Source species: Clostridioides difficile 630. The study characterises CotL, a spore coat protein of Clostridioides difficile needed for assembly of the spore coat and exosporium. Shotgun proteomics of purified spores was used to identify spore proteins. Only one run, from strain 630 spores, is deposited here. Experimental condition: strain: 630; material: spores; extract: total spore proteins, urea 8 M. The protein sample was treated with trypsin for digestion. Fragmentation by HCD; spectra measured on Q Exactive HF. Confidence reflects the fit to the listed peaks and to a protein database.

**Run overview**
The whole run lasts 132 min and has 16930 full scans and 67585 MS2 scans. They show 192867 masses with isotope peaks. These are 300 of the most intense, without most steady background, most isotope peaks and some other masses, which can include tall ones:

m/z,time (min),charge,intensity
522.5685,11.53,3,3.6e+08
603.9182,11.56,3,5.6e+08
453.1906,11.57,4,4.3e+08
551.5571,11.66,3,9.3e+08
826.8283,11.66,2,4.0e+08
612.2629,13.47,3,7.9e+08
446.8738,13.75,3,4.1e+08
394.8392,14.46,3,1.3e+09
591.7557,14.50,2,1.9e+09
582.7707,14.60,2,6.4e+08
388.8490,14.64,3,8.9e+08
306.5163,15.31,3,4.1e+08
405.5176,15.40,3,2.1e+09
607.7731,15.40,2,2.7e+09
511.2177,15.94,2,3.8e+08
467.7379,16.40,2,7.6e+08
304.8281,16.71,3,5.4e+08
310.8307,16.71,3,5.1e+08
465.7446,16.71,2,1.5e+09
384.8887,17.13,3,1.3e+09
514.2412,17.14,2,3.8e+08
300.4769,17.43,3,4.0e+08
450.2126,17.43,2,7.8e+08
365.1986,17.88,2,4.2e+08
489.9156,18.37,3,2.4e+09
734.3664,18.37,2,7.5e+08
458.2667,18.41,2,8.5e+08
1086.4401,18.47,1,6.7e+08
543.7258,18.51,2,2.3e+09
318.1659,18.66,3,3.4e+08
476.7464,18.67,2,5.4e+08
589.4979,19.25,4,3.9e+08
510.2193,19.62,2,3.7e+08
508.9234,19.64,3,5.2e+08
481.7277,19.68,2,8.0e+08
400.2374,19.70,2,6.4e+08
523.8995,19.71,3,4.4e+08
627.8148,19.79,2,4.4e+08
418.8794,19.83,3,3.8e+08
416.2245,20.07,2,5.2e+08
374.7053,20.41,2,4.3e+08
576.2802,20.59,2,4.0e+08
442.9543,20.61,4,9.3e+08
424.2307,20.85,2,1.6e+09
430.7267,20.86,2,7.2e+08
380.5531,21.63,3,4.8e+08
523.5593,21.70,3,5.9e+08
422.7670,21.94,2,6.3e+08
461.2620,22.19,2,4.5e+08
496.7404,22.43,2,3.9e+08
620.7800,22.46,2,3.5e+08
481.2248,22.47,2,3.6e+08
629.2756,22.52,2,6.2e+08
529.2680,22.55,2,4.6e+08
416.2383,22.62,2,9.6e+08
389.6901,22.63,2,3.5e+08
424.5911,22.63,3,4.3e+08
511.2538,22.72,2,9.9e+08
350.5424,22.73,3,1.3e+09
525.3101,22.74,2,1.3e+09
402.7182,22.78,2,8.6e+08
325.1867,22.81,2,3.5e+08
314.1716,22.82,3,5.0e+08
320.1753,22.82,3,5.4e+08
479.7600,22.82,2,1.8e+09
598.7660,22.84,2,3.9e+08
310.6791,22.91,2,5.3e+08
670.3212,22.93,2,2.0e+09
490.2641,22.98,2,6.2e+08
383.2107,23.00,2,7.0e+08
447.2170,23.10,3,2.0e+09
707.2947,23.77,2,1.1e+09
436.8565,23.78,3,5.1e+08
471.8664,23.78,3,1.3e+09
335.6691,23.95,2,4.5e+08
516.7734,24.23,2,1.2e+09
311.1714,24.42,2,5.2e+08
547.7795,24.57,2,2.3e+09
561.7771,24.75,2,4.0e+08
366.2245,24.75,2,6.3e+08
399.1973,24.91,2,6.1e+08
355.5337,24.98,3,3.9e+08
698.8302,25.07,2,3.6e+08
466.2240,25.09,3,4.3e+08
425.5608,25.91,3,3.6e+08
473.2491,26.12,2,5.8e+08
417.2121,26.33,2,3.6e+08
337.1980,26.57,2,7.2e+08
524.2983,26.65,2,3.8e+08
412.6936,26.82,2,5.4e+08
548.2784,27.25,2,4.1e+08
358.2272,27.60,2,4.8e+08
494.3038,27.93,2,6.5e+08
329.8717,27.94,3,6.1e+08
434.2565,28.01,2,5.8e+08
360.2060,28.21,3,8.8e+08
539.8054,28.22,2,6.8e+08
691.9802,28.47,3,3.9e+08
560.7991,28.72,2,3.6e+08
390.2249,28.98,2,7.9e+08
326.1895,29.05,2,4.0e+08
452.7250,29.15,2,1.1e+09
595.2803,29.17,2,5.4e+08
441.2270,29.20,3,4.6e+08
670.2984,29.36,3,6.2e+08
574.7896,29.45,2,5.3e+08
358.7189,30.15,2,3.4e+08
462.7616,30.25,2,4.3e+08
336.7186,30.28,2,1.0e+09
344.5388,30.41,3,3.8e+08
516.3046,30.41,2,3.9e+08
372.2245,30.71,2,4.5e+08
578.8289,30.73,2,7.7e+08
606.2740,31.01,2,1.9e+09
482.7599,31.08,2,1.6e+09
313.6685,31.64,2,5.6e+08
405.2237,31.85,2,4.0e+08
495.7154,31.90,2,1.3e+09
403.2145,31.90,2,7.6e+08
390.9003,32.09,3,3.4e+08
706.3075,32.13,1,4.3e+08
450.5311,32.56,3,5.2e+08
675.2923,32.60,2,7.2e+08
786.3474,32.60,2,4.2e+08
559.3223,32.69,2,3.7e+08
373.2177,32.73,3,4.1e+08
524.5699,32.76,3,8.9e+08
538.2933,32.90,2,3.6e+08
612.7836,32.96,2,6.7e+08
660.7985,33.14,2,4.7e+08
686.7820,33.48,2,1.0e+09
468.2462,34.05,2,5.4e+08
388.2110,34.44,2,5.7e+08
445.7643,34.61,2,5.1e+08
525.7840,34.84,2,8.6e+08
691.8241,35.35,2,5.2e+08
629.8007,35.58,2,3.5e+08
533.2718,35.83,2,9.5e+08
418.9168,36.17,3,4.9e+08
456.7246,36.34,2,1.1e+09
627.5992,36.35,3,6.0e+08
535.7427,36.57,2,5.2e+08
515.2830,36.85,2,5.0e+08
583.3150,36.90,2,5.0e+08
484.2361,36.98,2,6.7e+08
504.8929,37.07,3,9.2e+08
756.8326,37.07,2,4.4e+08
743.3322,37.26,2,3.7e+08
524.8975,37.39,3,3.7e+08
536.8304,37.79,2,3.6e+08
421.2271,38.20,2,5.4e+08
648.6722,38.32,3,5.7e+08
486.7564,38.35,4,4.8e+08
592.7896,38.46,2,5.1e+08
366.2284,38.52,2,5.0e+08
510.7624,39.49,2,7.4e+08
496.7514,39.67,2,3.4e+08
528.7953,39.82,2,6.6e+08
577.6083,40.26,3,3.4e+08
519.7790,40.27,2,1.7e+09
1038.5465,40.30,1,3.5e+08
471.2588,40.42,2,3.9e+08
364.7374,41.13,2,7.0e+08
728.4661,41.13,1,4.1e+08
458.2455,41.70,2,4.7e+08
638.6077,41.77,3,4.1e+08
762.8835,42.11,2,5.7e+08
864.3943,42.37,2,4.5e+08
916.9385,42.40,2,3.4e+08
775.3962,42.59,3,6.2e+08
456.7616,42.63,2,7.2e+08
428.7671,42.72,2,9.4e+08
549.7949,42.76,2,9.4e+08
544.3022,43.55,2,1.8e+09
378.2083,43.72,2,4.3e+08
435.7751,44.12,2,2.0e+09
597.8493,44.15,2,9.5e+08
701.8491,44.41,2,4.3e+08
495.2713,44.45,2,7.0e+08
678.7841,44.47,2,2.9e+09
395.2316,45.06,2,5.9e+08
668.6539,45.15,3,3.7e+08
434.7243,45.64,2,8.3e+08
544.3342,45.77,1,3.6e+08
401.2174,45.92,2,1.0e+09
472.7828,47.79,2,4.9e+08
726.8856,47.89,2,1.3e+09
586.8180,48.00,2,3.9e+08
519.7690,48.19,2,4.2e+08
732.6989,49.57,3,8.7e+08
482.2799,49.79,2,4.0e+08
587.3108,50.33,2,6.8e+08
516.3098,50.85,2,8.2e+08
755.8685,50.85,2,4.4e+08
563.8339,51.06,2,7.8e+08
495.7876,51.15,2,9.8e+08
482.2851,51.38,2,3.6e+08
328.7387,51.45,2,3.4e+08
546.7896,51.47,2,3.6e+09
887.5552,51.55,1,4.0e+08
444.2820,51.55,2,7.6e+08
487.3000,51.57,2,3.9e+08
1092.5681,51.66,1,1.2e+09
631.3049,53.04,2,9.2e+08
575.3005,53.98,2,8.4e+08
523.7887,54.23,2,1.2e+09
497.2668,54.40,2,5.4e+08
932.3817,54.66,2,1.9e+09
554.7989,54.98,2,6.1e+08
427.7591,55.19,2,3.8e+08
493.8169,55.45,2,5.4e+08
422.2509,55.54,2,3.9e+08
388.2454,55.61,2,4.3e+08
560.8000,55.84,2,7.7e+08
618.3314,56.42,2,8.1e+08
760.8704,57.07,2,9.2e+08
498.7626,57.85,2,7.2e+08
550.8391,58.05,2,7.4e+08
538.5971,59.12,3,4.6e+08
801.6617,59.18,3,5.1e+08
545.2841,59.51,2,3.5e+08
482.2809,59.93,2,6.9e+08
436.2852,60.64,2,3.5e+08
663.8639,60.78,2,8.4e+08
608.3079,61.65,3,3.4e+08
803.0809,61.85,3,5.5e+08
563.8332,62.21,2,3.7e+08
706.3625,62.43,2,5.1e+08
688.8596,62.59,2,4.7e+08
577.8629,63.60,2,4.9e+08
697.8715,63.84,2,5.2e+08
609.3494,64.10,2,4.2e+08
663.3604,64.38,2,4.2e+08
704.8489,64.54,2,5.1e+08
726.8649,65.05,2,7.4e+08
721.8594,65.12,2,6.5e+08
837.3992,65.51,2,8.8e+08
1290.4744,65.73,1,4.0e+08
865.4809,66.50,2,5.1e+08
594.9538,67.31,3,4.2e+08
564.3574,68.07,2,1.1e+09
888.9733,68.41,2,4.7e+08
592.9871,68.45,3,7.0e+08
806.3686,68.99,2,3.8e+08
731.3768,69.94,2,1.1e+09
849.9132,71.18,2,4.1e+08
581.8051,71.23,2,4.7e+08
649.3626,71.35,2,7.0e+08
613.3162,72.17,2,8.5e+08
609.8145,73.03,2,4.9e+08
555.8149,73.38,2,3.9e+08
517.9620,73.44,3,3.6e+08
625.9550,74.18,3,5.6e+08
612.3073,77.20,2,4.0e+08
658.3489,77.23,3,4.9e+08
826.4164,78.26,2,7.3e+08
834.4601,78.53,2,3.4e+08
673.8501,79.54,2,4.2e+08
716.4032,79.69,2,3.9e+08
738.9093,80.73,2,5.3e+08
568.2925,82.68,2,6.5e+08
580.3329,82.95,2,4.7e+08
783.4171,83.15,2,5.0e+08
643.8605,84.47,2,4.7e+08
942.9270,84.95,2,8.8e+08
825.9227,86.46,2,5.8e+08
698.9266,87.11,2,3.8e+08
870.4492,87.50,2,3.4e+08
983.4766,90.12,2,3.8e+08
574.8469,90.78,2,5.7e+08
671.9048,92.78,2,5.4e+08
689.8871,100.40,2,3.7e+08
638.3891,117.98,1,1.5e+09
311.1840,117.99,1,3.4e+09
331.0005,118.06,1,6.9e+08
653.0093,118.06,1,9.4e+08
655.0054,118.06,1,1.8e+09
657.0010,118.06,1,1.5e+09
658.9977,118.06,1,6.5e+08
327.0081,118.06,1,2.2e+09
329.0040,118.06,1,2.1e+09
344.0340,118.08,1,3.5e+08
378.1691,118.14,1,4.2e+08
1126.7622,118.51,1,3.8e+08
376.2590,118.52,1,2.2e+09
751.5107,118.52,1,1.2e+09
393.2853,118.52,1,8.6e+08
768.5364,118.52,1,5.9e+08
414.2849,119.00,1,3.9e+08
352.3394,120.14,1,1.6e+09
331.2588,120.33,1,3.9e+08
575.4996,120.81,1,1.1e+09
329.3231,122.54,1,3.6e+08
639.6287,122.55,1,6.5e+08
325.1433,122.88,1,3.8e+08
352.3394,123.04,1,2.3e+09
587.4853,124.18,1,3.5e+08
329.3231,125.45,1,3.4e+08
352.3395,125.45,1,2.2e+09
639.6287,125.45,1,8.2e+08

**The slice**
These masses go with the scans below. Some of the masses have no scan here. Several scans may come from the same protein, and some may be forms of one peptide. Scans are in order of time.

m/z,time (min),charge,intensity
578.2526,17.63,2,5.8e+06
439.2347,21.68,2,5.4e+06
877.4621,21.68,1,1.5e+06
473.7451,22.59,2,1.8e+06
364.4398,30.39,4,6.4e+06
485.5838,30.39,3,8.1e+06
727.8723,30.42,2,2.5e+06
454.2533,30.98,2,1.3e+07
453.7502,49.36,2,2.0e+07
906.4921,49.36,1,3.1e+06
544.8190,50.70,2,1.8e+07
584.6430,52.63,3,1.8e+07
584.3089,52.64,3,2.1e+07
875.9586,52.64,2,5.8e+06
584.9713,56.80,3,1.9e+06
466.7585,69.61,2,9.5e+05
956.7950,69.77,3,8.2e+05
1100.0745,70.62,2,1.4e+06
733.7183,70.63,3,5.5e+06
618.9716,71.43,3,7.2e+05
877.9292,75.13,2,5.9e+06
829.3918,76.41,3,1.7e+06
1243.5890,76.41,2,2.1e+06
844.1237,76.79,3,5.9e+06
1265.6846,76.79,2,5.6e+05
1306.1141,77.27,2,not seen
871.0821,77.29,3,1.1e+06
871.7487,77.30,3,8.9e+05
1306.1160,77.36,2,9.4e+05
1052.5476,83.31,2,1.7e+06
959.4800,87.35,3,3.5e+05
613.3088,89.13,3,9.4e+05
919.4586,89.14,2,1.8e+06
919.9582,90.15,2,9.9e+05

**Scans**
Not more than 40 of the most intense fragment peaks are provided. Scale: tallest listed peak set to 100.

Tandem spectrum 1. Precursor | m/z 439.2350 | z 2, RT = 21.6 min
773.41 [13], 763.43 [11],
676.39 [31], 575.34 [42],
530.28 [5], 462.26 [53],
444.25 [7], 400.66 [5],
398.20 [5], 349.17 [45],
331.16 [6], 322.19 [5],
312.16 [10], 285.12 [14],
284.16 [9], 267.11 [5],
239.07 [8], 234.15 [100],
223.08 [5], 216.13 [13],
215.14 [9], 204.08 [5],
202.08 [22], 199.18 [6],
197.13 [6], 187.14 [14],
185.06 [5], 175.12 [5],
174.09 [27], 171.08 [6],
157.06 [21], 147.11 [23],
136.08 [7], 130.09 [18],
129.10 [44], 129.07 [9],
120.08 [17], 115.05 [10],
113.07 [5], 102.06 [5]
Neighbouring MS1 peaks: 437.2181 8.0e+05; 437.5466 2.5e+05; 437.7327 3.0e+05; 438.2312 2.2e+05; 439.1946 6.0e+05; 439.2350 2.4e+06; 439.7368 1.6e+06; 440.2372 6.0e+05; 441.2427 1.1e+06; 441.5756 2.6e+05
Interpreted peaks:
147.11 y1+
234.15 y2+
349.17 y3+
462.26 y4+
575.34 y5+
676.39 y6+
763.43 y7+
202.08 b2+
129.10 y1-H2O+
130.09 y1-NH3+
216.13 y2-H2O+
331.16 y3-H2O+
444.25 y4-H2O+
185.06 b2-NH3+
285.12 b3-H2O+
398.20 b4-H2O+
174.09 a2+
187.14 internal TI-CO
197.13 internal TI-H2O
215.14 internal TI
Likeliest peptide: NSTIIDSK [very high]
Source protein: Bifunctional protein GlmU (glmU, Q181B4)

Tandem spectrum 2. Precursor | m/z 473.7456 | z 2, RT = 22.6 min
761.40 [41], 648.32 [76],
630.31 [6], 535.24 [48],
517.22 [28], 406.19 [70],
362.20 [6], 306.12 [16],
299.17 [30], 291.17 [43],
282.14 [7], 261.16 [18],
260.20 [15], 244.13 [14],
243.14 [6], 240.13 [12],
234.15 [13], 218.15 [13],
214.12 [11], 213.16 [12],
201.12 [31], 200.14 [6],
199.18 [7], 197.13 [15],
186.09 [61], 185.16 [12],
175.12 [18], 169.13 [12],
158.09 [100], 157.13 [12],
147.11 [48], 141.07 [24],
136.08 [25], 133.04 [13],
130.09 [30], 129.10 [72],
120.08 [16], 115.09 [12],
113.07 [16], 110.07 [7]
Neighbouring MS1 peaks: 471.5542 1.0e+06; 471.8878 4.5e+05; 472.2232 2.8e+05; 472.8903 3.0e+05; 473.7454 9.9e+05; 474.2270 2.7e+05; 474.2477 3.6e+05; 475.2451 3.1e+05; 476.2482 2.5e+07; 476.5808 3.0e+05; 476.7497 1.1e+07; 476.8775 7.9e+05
Interpreted peaks:
147.11 y1+
234.15 y2+
291.17 y3+
406.19 y4+
535.24 y5+
648.32 y6+
761.40 y7+
186.09 b2+
299.17 b3+
129.10 y1-H2O+
130.09 y1-NH3+
517.22 y5-H2O+
630.31 y6-H2O+
282.14 b3-NH3+
158.09 a2+
243.14 internal IE
Likeliest peptide: NAIIEDGSK [very high]
Source protein: Bifunctional protein GlmU (glmU, Q181B4)

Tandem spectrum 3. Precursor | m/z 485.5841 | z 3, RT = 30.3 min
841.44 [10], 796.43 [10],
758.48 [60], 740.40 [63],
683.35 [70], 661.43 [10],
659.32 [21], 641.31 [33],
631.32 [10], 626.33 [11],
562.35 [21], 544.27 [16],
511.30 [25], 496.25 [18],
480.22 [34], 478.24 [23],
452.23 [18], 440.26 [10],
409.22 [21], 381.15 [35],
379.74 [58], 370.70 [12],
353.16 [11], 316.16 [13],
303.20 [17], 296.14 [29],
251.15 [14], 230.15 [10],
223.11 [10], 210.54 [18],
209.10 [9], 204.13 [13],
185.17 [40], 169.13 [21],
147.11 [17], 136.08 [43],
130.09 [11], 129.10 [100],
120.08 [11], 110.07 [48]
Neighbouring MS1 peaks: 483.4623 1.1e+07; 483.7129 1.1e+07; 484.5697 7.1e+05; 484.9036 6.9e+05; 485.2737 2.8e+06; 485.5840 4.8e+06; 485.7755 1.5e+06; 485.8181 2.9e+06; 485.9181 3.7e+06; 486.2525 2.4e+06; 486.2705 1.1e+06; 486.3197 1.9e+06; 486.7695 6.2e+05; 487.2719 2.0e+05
Interpreted peaks:
147.11 y1+
204.13 y2+
303.20 y3+
440.26 y4+
511.30 y5+
626.33 y6+
683.35 y7+
796.43 y8+
296.14 b3+
409.22 b4+
496.25 b5+
659.32 b6+
129.10 y1-H2O+
130.09 y1-NH3+
478.24 b5-H2O+
641.31 b6-H2O+
631.32 a6+
209.10 internal AH
251.15 internal HL
381.15 internal GDAH
110.07 imm H
136.08 imm Y
Likeliest peptide: ASHLSYIGDAHVGK [very high]
Source protein: Bifunctional protein GlmU (glmU, Q181B4)

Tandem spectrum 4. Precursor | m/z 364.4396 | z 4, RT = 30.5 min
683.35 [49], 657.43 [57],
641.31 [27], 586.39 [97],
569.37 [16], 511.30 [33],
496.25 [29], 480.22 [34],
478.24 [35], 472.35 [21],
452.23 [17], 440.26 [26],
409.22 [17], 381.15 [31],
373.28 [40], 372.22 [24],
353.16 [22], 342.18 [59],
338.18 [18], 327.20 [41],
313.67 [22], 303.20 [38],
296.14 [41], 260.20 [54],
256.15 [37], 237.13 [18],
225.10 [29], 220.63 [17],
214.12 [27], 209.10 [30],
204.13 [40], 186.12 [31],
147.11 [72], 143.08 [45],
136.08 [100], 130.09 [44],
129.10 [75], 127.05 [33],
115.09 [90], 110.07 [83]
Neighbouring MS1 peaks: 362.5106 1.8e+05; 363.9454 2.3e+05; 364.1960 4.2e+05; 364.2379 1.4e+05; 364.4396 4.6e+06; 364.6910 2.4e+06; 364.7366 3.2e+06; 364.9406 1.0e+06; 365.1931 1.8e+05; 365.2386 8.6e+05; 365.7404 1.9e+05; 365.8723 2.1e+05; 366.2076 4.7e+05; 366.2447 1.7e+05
Same neutral mass as scan 3, at another charge and at about the same time. Recurring here: scan 3's b4+, b5+, y1+, y2+, y3+, y4+, y5+ and y7+.
Interpreted peaks:
147.11 y1+
204.13 y2+
303.20 y3+
440.26 y4+
220.63 y4++
511.30 y5+
256.15 y5++
313.67 y6++
683.35 y7+
342.18 y7++
296.14 b3+
409.22 b4+
496.25 b5+
129.10 y1-H2O+
130.09 y1-NH3+
186.12 y2-H2O+
478.24 b5-H2O+
641.31 b6-H2O+
209.10 internal AH
225.10 internal SH
237.13 internal HV
338.18 internal SHL
381.15 internal GDAH
110.07 imm H
136.08 imm Y
Likeliest peptide: ASHLSYIGDAHVGK [very high]
Source protein: Bifunctional protein GlmU (glmU, Q181B4)

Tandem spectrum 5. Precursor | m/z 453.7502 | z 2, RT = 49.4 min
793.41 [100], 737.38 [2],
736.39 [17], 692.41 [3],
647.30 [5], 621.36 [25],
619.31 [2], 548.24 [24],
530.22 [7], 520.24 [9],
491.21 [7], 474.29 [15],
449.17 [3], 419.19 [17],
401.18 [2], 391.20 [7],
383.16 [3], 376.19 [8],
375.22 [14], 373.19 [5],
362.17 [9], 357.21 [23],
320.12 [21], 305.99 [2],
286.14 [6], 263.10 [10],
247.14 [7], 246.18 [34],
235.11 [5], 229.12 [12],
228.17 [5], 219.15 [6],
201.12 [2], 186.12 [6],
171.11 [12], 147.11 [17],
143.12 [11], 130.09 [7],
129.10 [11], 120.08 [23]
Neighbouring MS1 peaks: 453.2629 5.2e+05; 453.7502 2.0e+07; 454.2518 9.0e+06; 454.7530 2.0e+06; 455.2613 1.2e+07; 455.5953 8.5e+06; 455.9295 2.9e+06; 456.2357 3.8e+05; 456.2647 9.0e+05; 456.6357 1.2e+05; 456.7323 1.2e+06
Interpreted peaks:
147.11 y1+
246.18 y2+
375.22 y3+
474.29 y4+
621.36 y5+
736.39 y6+
793.41 y7+
171.11 b2+
286.14 b3+
129.10 y1-H2O+
130.09 y1-NH3+
228.17 y2-H2O+
357.21 y3-H2O+
143.12 a2+
201.12 internal VE-CO
219.15 internal FV-CO
229.12 internal VE
235.11 internal DF-CO
247.14 internal FV
263.10 internal DF
320.12 internal GDF
362.17 internal DFV
376.19 internal FVE
419.19 internal GDFV
491.21 internal DFVE
120.08 imm F
Likeliest peptide: IGDFVEVK [very high]
Source protein: Bifunctional protein GlmU (glmU, Q181B4)

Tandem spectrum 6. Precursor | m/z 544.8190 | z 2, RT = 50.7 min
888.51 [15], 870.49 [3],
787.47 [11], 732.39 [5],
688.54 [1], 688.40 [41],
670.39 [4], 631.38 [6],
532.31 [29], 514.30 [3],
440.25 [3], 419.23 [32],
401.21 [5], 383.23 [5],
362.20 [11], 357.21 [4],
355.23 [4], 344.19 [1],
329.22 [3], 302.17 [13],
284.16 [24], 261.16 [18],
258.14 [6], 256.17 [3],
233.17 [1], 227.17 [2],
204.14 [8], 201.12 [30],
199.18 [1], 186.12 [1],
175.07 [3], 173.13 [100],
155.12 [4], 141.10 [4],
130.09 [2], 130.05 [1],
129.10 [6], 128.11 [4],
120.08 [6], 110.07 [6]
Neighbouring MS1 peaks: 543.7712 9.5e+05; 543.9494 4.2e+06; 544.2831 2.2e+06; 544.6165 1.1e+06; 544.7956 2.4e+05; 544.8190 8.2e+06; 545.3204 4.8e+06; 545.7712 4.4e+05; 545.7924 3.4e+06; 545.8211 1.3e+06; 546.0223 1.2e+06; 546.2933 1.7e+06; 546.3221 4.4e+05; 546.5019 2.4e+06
Interpreted peaks: no assignments
Likeliest peptide: none found

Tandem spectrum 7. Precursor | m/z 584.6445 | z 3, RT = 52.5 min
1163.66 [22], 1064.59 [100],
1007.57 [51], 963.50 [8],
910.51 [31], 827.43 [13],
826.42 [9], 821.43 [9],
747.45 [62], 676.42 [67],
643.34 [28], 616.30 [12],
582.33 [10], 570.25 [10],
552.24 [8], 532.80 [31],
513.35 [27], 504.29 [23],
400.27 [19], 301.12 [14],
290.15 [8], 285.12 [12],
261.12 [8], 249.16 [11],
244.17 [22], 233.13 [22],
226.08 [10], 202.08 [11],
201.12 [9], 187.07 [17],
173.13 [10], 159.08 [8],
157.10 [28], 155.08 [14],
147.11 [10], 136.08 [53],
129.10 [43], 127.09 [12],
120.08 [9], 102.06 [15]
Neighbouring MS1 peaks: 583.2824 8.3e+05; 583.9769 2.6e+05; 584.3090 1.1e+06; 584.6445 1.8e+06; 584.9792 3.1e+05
Interpreted peaks:
147.11 y1+
244.17 y2+
400.27 y3+
513.35 y4+
676.42 y5+
747.45 y6+
910.51 y7+
1007.57 y8+
504.29 y8++
1064.59 y9+
532.80 y9++
1163.66 y10+
582.33 y10++
826.42 y15++
157.10 b2+
570.25 b6-H2O+
129.10 a2+
127.09 internal GP-CO
155.08 internal GP
159.08 internal GE-CO
173.13 internal TV-CO
187.07 internal GE
201.12 internal TV
202.08 internal NS
233.13 internal PY-CO
261.12 internal PY
301.12 internal GEN
102.06 imm E
136.08 imm Y
Likeliest peptide: VGENSTVGPYAYLRPK as its M+1 isotope [very high]
Source protein: Bifunctional protein GlmU (glmU, Q181B4)

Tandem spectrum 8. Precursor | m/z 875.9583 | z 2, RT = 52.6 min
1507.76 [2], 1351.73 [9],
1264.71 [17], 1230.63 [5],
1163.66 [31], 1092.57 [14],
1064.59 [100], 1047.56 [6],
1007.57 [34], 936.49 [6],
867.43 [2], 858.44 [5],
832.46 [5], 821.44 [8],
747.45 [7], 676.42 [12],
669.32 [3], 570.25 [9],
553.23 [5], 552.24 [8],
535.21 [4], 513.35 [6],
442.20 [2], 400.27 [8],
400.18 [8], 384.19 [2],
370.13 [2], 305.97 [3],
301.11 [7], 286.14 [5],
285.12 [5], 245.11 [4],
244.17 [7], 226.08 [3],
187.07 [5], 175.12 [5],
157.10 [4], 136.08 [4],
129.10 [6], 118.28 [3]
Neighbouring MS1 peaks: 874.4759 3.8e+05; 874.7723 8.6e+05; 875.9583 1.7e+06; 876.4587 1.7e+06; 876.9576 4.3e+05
Interpreted peaks:
244.17 y2+
400.27 y3+
513.35 y4+
676.42 y5+
747.45 y6+
1007.57 y8+
1064.59 y9+
1163.66 y10+
1264.71 y11+
1351.73 y12+
157.10 b2+
286.14 b3+
400.18 b4+
1507.76 b14+
1047.56 y9-NH3+
570.25 b6-H2O+
669.32 b7-H2O+
129.10 a2+
187.07 internal GE
301.11 internal GEN
136.08 imm Y
Likeliest peptide: VGENSTVGPYAYLRPK [very high]
Source protein: Bifunctional protein GlmU (glmU, Q181B4)

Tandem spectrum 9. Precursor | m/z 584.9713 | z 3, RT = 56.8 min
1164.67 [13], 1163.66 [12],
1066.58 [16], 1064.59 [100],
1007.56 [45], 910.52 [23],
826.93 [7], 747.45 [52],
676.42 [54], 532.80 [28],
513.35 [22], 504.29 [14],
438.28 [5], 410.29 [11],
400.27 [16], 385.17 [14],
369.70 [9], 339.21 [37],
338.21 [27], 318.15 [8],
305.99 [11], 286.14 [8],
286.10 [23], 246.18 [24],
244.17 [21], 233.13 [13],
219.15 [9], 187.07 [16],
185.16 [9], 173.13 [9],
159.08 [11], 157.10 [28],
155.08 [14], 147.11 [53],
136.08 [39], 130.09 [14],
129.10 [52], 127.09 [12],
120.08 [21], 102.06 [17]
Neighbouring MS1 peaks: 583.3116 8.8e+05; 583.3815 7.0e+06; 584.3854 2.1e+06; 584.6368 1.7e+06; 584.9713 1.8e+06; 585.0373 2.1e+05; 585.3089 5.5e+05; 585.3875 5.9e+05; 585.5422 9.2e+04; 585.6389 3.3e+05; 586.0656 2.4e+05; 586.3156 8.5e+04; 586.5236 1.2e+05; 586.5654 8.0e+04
Interpreted peaks:
147.11 y1+
244.17 y2+
400.27 y3+
513.35 y4+
676.42 y5+
747.45 y6+
910.52 y7+
1007.56 y8+
504.29 y8++
1064.59 y9+
532.80 y9++
1163.66 y10+
826.93 y15++
157.10 b2+
286.14 b3+
130.09 y1-NH3+
129.10 a2+
127.09 internal GP-CO
155.08 internal GP
159.08 internal GE-CO
187.07 internal GE
318.15 internal GPY
102.06 imm E
136.08 imm Y
1164.67 y10+ M+1
Likeliest peptide: VGEN(+0.98)STVGPYAYLRPK as its M+1 isotope [high]
Source protein: Bifunctional protein GlmU (glmU, Q181B4)

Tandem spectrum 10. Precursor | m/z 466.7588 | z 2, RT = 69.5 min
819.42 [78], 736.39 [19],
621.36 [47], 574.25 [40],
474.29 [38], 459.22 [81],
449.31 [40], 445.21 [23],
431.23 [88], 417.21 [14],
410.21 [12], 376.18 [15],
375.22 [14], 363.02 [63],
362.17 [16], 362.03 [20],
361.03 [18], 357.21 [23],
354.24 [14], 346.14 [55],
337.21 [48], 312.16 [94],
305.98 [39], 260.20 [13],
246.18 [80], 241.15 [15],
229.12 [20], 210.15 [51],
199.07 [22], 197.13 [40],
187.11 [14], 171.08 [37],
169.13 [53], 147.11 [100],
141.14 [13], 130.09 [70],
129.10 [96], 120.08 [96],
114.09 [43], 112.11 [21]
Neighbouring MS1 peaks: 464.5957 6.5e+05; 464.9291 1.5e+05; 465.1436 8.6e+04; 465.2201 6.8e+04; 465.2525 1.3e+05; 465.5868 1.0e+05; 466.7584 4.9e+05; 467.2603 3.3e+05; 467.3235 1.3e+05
Interpreted peaks: no assignments
Likeliest peptide: no peptide assigned

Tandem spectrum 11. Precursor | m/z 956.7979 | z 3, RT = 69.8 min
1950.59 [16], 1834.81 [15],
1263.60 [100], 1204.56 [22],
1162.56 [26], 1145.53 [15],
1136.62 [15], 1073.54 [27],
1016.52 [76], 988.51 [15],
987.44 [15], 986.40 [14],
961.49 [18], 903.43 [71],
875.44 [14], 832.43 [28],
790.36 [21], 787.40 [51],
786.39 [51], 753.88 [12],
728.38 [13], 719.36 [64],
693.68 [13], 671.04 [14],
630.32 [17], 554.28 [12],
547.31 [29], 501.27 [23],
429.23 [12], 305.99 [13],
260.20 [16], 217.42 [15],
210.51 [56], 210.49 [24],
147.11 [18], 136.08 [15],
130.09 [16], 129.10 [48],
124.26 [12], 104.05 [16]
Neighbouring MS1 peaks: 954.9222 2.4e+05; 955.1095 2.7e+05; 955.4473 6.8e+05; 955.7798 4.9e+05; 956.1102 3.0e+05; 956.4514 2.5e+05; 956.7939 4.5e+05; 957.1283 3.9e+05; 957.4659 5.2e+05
Interpreted peaks:
147.11 y1+
260.20 y2+
547.31 y5+
719.36 y7+
832.43 y8+
961.49 y9+
1162.56 y11+
1263.60 y12+
630.32 b6+
790.36 b7+
903.43 b8+
1016.52 b9+
1073.54 b10+
1204.56 b11+
129.10 y1-H2O+
130.09 y1-NH3+
1145.53 y11-NH3+
875.44 a8+
104.05 imm M
Likeliest peptide: TRIGSDC(+57.02)IIGMNSSITNSEIGDGTEIK [very high]
Source protein: Bifunctional protein GlmU (glmU, Q181B4)

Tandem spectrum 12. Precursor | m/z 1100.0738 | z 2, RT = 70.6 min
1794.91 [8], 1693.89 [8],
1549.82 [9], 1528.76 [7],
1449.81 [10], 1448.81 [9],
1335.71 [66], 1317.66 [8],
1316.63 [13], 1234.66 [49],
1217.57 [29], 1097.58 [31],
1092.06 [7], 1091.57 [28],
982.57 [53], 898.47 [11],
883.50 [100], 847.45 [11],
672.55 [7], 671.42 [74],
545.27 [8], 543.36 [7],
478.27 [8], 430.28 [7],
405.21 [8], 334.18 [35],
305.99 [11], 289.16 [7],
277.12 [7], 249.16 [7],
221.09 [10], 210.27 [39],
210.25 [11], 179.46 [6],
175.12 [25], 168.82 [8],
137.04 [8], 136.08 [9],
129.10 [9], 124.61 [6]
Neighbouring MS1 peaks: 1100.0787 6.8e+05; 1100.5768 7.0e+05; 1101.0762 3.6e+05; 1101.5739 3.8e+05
Interpreted peaks:
175.12 y1+
430.28 y4+
543.36 y5+
671.42 y7+
883.50 y9+
982.57 y10+
1097.58 y11+
1234.66 y12+
1335.71 y13+
1448.81 y14+
1549.82 y15+
1693.89 y17+
847.45 y17++
1794.91 y18+
221.09 b2+
334.18 b3+
405.21 b4+
1217.57 b12+
1316.63 b13+
545.27 b6-H2O+
1091.57 precursor-NH3++
136.08 imm Y
1449.81 y14+ M+1
Likeliest peptide: GYIATGSTITHDVPDGALAIAR [very high]
Source protein: Bifunctional protein GlmU (glmU, Q181B4)

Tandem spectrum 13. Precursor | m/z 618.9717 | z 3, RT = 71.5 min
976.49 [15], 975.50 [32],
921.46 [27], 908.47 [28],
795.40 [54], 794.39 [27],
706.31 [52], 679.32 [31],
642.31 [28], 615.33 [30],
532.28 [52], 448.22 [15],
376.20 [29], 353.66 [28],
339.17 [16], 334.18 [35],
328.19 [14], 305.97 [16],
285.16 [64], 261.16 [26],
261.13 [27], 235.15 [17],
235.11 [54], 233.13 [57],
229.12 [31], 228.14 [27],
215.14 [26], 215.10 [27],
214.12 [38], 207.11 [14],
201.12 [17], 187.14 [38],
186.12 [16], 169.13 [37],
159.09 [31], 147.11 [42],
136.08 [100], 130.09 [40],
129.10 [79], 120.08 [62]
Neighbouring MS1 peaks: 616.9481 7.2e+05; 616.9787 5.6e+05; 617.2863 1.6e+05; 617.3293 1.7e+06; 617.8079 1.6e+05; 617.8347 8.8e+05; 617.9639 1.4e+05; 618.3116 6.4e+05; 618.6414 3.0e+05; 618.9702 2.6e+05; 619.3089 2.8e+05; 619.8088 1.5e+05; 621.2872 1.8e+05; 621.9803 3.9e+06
Interpreted peaks:
376.20 y3+
532.28 y5+
679.32 y6+
921.46 y8+
228.14 b3+
615.33 y6-CH4SO+
129.10 a2+
120.08 imm F
Likeliest peptide: VGAFAGSTIEELM(+15.99)GVNSR as its M+1 isotope [moderate]
Source protein: Bifunctional protein GlmU (glmU, Q181B4), if the peptide is right

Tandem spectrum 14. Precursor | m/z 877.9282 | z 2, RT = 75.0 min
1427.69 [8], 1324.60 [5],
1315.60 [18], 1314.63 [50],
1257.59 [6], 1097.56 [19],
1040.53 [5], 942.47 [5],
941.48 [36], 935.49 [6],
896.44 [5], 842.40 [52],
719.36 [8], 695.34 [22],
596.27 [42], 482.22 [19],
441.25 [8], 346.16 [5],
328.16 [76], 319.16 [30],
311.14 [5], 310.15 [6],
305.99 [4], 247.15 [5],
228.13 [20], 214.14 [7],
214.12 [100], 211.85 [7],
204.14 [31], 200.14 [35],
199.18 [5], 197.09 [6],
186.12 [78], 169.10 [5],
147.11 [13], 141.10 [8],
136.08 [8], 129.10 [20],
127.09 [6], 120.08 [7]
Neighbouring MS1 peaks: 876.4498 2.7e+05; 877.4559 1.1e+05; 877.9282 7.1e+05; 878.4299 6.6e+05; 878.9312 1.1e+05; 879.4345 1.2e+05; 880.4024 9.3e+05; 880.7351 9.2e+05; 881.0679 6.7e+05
Interpreted peaks:
147.11 y1+
204.14 y2+
319.16 y3+
482.22 y4+
596.27 y5+
695.34 y6+
842.40 y7+
941.48 y8+
1040.53 y9+
1097.56 y10+
1257.59 y11+
1314.63 y12+
1427.69 y13+
214.12 b2+
328.16 b3+
441.25 b4+
129.10 y1-H2O+
197.09 b2-NH3+
310.15 b3-H2O+
311.14 b3-NH3+
896.44 b9-NH3+
186.12 a2+
200.14 internal NI-CO
228.13 internal NI
247.15 internal VF
120.08 imm F
136.08 imm Y
Likeliest peptide: NVNIGC(+57.02)GVVFVNYDGK [very high]
Source protein: Bifunctional protein GlmU (glmU, Q181B4)

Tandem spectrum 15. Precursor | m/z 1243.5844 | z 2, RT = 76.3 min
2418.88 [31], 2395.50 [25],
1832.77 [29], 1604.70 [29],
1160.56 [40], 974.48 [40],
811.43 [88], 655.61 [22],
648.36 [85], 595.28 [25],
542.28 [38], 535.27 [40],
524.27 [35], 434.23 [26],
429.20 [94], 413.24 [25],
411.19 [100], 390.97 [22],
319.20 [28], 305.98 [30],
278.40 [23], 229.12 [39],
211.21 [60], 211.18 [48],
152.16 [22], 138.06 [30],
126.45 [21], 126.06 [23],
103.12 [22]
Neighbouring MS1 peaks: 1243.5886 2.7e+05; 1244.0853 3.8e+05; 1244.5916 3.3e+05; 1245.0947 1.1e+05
Interpreted peaks:
319.20 y3+
434.23 y4+
535.27 y5+
648.36 y6+
811.43 y7+
974.48 y8+
1160.56 y10+
429.20 b4+
542.28 b5+
411.19 b4-H2O+
524.27 b5-H2O+
229.12 internal LD
413.24 internal ALDL
Likeliest peptide: EALDLLNNNNSQGEYYLTDTAK [high]
Source protein: Bifunctional protein GlmU (glmU, Q181B4)

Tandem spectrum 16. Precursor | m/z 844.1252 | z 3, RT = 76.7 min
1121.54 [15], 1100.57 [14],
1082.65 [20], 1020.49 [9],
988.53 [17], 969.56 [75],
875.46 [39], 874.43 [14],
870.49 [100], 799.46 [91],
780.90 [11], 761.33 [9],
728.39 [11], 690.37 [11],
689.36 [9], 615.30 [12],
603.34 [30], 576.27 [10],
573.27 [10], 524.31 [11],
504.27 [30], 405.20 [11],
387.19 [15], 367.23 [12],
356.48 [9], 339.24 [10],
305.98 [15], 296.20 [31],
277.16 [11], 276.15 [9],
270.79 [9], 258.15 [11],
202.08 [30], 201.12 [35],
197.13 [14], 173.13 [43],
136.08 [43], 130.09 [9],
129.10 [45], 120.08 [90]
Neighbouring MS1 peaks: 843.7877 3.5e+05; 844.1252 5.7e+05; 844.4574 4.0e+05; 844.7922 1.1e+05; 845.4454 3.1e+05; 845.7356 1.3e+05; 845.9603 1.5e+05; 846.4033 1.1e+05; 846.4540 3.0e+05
Interpreted peaks:
276.15 y2+
405.20 y3+
504.27 y4+
603.34 y5+
799.46 y7+
870.49 y8+
969.56 y9+
1082.65 y10+
201.12 b2+
728.39 b7+
875.46 b8+
988.53 b9+
780.90 b15++
129.10 y1-H2O+
130.09 y1-NH3+
258.15 y2-H2O+
387.19 y3-H2O+
690.37 y13-H2O++
173.13 a2+
197.13 internal PV
202.08 internal SN
296.20 internal PVV
367.23 internal VAPV
524.31 internal PVVVE
120.08 imm F
Likeliest peptide: SIVKDNAFIGSNSNLVAPVVVEEK as its M+1 isotope [very high]
Source protein: Bifunctional protein GlmU (glmU, Q181B4)

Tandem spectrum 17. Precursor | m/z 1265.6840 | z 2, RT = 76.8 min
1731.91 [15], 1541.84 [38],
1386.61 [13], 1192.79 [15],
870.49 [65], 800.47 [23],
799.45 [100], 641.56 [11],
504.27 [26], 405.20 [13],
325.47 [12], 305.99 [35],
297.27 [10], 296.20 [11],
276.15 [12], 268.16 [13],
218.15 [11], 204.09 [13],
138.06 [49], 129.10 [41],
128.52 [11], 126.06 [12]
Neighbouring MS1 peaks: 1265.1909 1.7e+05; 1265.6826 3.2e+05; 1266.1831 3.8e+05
Interpreted peaks:
276.15 y2+
405.20 y3+
504.27 y4+
799.45 y7+
870.49 y8+
1541.84 y15+
129.10 y1-H2O+
268.16 internal VAP
296.20 internal PVV
Likeliest peptide: SIVKDNAFIGSNSNLVAPVVVEEK as its M+1 isotope [moderate]; alternatively SIVKDN(+0.98)AFIGSNSNLVAPVVVEEK [very low]
The 1 Da shift has two readings: isotope or deamidation.
Source protein: Bifunctional protein GlmU (glmU, Q181B4)

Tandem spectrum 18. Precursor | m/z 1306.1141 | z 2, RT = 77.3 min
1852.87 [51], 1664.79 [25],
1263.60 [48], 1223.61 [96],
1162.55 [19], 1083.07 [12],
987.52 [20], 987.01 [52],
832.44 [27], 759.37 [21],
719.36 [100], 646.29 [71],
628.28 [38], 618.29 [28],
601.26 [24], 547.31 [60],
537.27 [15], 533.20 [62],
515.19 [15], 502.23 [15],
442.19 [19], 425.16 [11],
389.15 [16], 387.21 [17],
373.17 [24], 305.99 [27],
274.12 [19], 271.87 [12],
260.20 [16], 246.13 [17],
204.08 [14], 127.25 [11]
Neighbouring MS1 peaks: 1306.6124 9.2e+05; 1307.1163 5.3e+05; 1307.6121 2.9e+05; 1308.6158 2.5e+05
Against scan 11, this peptide measures about 257.16 Da lighter. The peaks in common include that scan's y2+, y5+, y7+, y8+, y11+ and y12+. Moved by the same mass: scan 11's b7+ to 533.20 (b5+ here), b8+ to 646.29 (b6+ here), b9+ to 759.37 (b7+ here).
Interpreted peaks:
260.20 y2+
547.31 y5+
719.36 y7+
832.44 y8+
1162.55 y11+
1263.60 y12+
1664.79 y16+
1852.87 y18+
373.17 b4+
533.20 b5+
646.29 b6+
759.37 b7+
515.19 b5-H2O+
628.28 b6-H2O+
618.29 a6+
246.13 internal C(+57.02)I-CO
274.12 internal C(+57.02)I
387.21 internal C(+57.02)II
389.15 internal DC(+57.02)I
502.23 internal DC(+57.02)II
Likeliest peptide: IGSDC(+57.02)IIGMNSSITNSEIGDGTEIK [high]
Source protein: Bifunctional protein GlmU (glmU, Q181B4)

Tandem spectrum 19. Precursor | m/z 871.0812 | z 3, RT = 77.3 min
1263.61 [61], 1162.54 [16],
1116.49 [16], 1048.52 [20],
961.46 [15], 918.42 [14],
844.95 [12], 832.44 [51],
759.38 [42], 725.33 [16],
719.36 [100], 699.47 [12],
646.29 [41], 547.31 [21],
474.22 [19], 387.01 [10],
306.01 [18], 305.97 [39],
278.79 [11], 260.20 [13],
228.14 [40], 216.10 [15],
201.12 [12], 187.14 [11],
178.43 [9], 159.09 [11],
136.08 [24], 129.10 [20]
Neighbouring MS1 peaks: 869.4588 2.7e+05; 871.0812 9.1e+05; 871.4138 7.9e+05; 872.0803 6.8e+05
Same neutral mass as scan 18, at another charge and at about the same time. Shared peaks include scan 18's b6+, b7+, y2+, y5+, y7+, y8+, y11+ and y12+.
Interpreted peaks:
260.20 y2+
547.31 y5+
719.36 y7+
832.44 y8+
1048.52 y10+
1162.54 y11+
1263.61 y12+
646.29 b6+
759.38 b7+
129.10 y1-H2O+
918.42 y18-NH3++
216.10 internal TN
Likeliest peptide: IGSDC(+57.02)IIGMNSSITNSEIGDGTEIK [high]
Source protein: Bifunctional protein GlmU (glmU, Q181B4)

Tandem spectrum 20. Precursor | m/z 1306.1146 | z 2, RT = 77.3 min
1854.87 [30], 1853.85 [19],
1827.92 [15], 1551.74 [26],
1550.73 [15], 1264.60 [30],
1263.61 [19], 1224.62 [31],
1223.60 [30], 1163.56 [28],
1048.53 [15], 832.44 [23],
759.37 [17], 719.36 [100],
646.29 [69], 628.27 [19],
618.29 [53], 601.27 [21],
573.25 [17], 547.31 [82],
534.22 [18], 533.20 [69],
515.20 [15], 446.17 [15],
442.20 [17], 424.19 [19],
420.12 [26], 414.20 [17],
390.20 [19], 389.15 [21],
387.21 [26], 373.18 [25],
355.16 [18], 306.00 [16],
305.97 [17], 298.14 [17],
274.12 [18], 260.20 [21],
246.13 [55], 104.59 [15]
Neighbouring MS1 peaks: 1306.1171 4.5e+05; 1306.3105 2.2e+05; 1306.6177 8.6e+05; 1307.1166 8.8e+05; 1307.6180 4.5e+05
Same precursor as scan 18 and at about the same time. Recurring here: scan 18's b5+, b6+, b7+, y2+, y5+, y7+, y8+ and y12+.
Interpreted peaks:
260.20 y2+
547.31 y5+
719.36 y7+
832.44 y8+
1048.53 y10+
1263.61 y12+
1550.73 y15+
373.18 b4+
533.20 b5+
646.29 b6+
759.37 b7+
355.16 b4-H2O+
515.20 b5-H2O+
628.27 b6-H2O+
618.29 a6+
246.13 internal C(+57.02)I-CO
274.12 internal C(+57.02)I
387.21 internal C(+57.02)II
389.15 internal DC(+57.02)I
420.12 internal GSDC(+57.02)
1551.74 y15+ M+1
Likeliest peptide: IGSDC(+57.02)IIGMNSSITNSEIGDGTEIK [high]
Source protein: Bifunctional protein GlmU (glmU, Q181B4)

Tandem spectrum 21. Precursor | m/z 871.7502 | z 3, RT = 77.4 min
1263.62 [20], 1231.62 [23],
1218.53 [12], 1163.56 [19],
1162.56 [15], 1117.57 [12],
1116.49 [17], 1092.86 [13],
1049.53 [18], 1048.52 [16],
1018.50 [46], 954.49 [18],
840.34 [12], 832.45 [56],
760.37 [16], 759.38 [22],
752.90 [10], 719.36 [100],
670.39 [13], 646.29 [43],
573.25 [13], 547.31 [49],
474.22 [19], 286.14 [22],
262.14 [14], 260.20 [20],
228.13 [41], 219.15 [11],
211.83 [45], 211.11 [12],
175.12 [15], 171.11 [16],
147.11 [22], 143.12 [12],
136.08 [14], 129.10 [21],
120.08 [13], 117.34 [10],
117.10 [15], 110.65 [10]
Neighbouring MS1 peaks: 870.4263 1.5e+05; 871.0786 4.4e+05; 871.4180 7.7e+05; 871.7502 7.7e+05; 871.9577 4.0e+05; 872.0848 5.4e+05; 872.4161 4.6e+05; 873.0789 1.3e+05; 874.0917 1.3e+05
Interpreted peaks:
147.11 y1+
260.20 y2+
547.31 y5+
719.36 y7+
832.45 y8+
1048.52 y10+
1162.56 y11+
1263.62 y12+
171.11 b2+
646.29 b6+
759.38 b7+
129.10 y1-H2O+
1218.53 b12-NH3+
143.12 a2+
286.14 internal IGD
1163.56 y11+ M+1
Likeliest peptide: IGSDC(+57.02)IIGMNSSITNSEIGDGTEIK as its M+2 isotope [high]
Source protein: Bifunctional protein GlmU (glmU, Q181B4)

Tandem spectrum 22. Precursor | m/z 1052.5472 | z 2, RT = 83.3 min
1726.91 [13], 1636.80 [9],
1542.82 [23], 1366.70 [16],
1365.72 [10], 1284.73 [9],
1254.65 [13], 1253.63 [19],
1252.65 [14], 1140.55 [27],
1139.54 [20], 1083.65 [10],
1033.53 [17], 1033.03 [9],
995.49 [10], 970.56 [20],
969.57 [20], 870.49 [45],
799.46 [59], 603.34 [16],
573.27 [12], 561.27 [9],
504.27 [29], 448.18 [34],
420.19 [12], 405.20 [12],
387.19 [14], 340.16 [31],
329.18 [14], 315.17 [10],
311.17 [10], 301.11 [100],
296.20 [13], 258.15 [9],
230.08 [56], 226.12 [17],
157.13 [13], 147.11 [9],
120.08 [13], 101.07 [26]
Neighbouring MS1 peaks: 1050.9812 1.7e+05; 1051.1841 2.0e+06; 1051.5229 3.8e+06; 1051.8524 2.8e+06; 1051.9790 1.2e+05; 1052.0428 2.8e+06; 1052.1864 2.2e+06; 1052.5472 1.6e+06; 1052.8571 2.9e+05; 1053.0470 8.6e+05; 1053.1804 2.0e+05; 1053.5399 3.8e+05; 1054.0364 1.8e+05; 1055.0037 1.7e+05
Interpreted peaks:
147.11 y1+
405.20 y3+
504.27 y4+
603.34 y5+
799.46 y7+
870.49 y8+
230.08 b2+
301.11 b3+
448.18 b4+
561.27 b5+
258.15 y2-H2O+
387.19 y3-H2O+
420.19 a4+
296.20 internal PVV
315.17 internal SNL
120.08 imm F
Likeliest peptide: DNAFIGSNSNLVAPVVVEEK as its M+2 isotope [high]; alternatively DNAFIGSN(+0.98)SNLVAPVVVEEK as its M+1 isotope [very low]; alternatively DNAFIGSNSN(+0.98)LVAPVVVEEK as its M+1 isotope [very low]
The 1 Da shift has two readings: isotope or deamidation.
Source protein: Bifunctional protein GlmU (glmU, Q181B4)

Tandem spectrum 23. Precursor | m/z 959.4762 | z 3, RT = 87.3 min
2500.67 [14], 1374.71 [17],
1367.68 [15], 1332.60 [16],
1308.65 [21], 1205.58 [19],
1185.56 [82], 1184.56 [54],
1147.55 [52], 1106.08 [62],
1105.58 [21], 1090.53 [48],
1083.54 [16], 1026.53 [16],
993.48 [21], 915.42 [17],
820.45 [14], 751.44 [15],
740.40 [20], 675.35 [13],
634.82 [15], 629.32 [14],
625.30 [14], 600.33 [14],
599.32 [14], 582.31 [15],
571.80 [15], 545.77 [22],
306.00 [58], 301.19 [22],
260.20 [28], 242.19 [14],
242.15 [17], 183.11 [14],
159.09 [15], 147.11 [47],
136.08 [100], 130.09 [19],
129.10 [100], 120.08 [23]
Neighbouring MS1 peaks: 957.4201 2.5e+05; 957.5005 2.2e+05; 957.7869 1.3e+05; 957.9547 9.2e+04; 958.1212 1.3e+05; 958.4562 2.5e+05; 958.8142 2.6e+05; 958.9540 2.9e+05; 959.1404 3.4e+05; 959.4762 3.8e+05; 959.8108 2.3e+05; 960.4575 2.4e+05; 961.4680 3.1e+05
Interpreted peaks: no assignments
Likeliest peptide: unidentified

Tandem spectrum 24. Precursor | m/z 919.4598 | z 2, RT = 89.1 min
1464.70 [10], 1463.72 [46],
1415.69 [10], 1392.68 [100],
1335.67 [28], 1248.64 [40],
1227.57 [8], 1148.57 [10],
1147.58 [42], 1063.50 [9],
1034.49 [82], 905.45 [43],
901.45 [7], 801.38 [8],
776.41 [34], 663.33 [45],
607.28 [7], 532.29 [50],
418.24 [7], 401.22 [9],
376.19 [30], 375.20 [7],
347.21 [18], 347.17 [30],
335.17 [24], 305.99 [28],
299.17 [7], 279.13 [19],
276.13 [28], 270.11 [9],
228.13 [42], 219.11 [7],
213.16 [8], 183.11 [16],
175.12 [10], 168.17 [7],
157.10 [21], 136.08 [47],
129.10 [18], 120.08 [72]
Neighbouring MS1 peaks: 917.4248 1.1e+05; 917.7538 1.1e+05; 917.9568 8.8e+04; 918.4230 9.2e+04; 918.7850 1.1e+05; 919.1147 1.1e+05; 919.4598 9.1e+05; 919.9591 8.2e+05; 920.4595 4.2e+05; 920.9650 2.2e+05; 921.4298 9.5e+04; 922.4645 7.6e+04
Interpreted peaks:
175.12 y1+
376.19 y3+
532.29 y5+
663.33 y6+
776.41 y7+
905.45 y8+
1034.49 y9+
1147.58 y10+
1248.64 y11+
1335.67 y12+
1392.68 y13+
1463.72 y14+
157.10 b2+
228.13 b3+
375.20 b4+
129.10 a2+
347.21 a4+
219.11 internal AF
276.13 internal GAF
401.22 internal LMGV
120.08 imm F
Likeliest peptide: VGAFAGSTIEELMGVNSR [very high]
Source protein: Bifunctional protein GlmU (glmU, Q181B4)

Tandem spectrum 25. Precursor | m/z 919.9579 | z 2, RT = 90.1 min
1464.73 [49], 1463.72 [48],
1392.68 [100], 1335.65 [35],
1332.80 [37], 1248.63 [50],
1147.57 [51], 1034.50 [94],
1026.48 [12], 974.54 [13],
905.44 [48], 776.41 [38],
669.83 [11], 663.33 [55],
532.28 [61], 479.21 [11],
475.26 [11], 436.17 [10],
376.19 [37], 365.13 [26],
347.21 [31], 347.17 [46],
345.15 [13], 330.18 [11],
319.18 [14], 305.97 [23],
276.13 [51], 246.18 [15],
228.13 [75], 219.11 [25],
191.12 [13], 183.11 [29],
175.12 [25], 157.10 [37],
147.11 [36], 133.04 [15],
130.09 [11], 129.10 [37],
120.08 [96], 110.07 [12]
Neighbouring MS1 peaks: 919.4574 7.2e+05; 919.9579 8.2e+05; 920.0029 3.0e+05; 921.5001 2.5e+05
Interpreted peaks:
175.12 y1+
376.19 y3+
475.26 y4+
532.28 y5+
663.33 y6+
776.41 y7+
905.44 y8+
1034.50 y9+
1147.57 y10+
1248.63 y11+
1335.65 y12+
1392.68 y13+
1463.72 y14+
157.10 b2+
228.13 b3+
129.10 a2+
191.12 internal AF-CO
219.11 internal AF
276.13 internal GAF
347.17 internal GAFA
120.08 imm F
1464.73 y14+ M+1
Likeliest peptide: VGAFAGSTIEELMGVNSR as its M+1 isotope [very high]
Source protein: Bifunctional protein GlmU (glmU, Q181B4)

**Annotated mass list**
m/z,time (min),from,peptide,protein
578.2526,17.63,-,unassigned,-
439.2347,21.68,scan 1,NSTIIDSK,glmU
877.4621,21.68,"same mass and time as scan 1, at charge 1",NSTIIDSK,glmU
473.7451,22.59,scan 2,NAIIEDGSK,glmU
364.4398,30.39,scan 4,ASHLSYIGDAHVGK,glmU
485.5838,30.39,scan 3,ASHLSYIGDAHVGK,glmU
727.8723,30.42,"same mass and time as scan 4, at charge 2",ASHLSYIGDAHVGK,glmU
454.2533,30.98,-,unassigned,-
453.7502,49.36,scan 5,IGDFVEVK,glmU
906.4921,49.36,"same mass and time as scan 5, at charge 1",IGDFVEVK,glmU
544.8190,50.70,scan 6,unassigned,-
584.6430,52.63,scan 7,VGENSTVGPYAYLRPK as its M+1 isotope,glmU
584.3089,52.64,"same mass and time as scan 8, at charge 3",VGENSTVGPYAYLRPK,glmU
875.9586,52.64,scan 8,VGENSTVGPYAYLRPK,glmU
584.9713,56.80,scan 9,VGEN(+0.98)STVGPYAYLRPK as its M+1 isotope,glmU
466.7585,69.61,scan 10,unassigned,-
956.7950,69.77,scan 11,TRIGSDC(+57.02)IIGMNSSITNSEIGDGTEIK,glmU
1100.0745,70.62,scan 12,GYIATGSTITHDVPDGALAIAR,glmU
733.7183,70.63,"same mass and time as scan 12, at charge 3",GYIATGSTITHDVPDGALAIAR,glmU
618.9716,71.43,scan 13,VGAFAGSTIEELM(+15.99)GVNSR as its M+1 isotope (uncertain),"glmU, if the peptide is right"
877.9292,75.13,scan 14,NVNIGC(+57.02)GVVFVNYDGK,glmU
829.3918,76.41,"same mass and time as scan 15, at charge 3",EALDLLNNNNSQGEYYLTDTAK,glmU
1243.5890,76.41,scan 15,EALDLLNNNNSQGEYYLTDTAK,glmU
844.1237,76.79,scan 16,SIVKDNAFIGSNSNLVAPVVVEEK as its M+1 isotope,glmU
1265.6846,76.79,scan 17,SIVKDNAFIGSNSNLVAPVVVEEK as its M+1 isotope (uncertain),glmU
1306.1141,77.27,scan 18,IGSDC(+57.02)IIGMNSSITNSEIGDGTEIK,glmU
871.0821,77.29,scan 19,IGSDC(+57.02)IIGMNSSITNSEIGDGTEIK,glmU
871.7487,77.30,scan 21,IGSDC(+57.02)IIGMNSSITNSEIGDGTEIK as its M+2 isotope,glmU
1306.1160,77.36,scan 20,IGSDC(+57.02)IIGMNSSITNSEIGDGTEIK,glmU
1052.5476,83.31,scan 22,DNAFIGSNSNLVAPVVVEEK as its M+2 isotope,glmU
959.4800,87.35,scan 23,unassigned,-
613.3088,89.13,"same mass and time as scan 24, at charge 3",VGAFAGSTIEELMGVNSR,glmU
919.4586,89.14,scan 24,VGAFAGSTIEELMGVNSR,glmU
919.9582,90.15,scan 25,VGAFAGSTIEELMGVNSR as its M+1 isotope,glmU

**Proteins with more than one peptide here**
- Scans 1, 2, 3, 4, 5, 7, 8, 9, 11, 12, 14, 15, 16, 17, 18, 19, 20, 21, 22, 24 and 25: 13 peptides of Bifunctional protein GlmU (glmU, Q181B4). These scans cover residues 181-202, 211-228, 283-333, 342-388 and 393-438 of its 459 residues. Scan 13 may belong here too.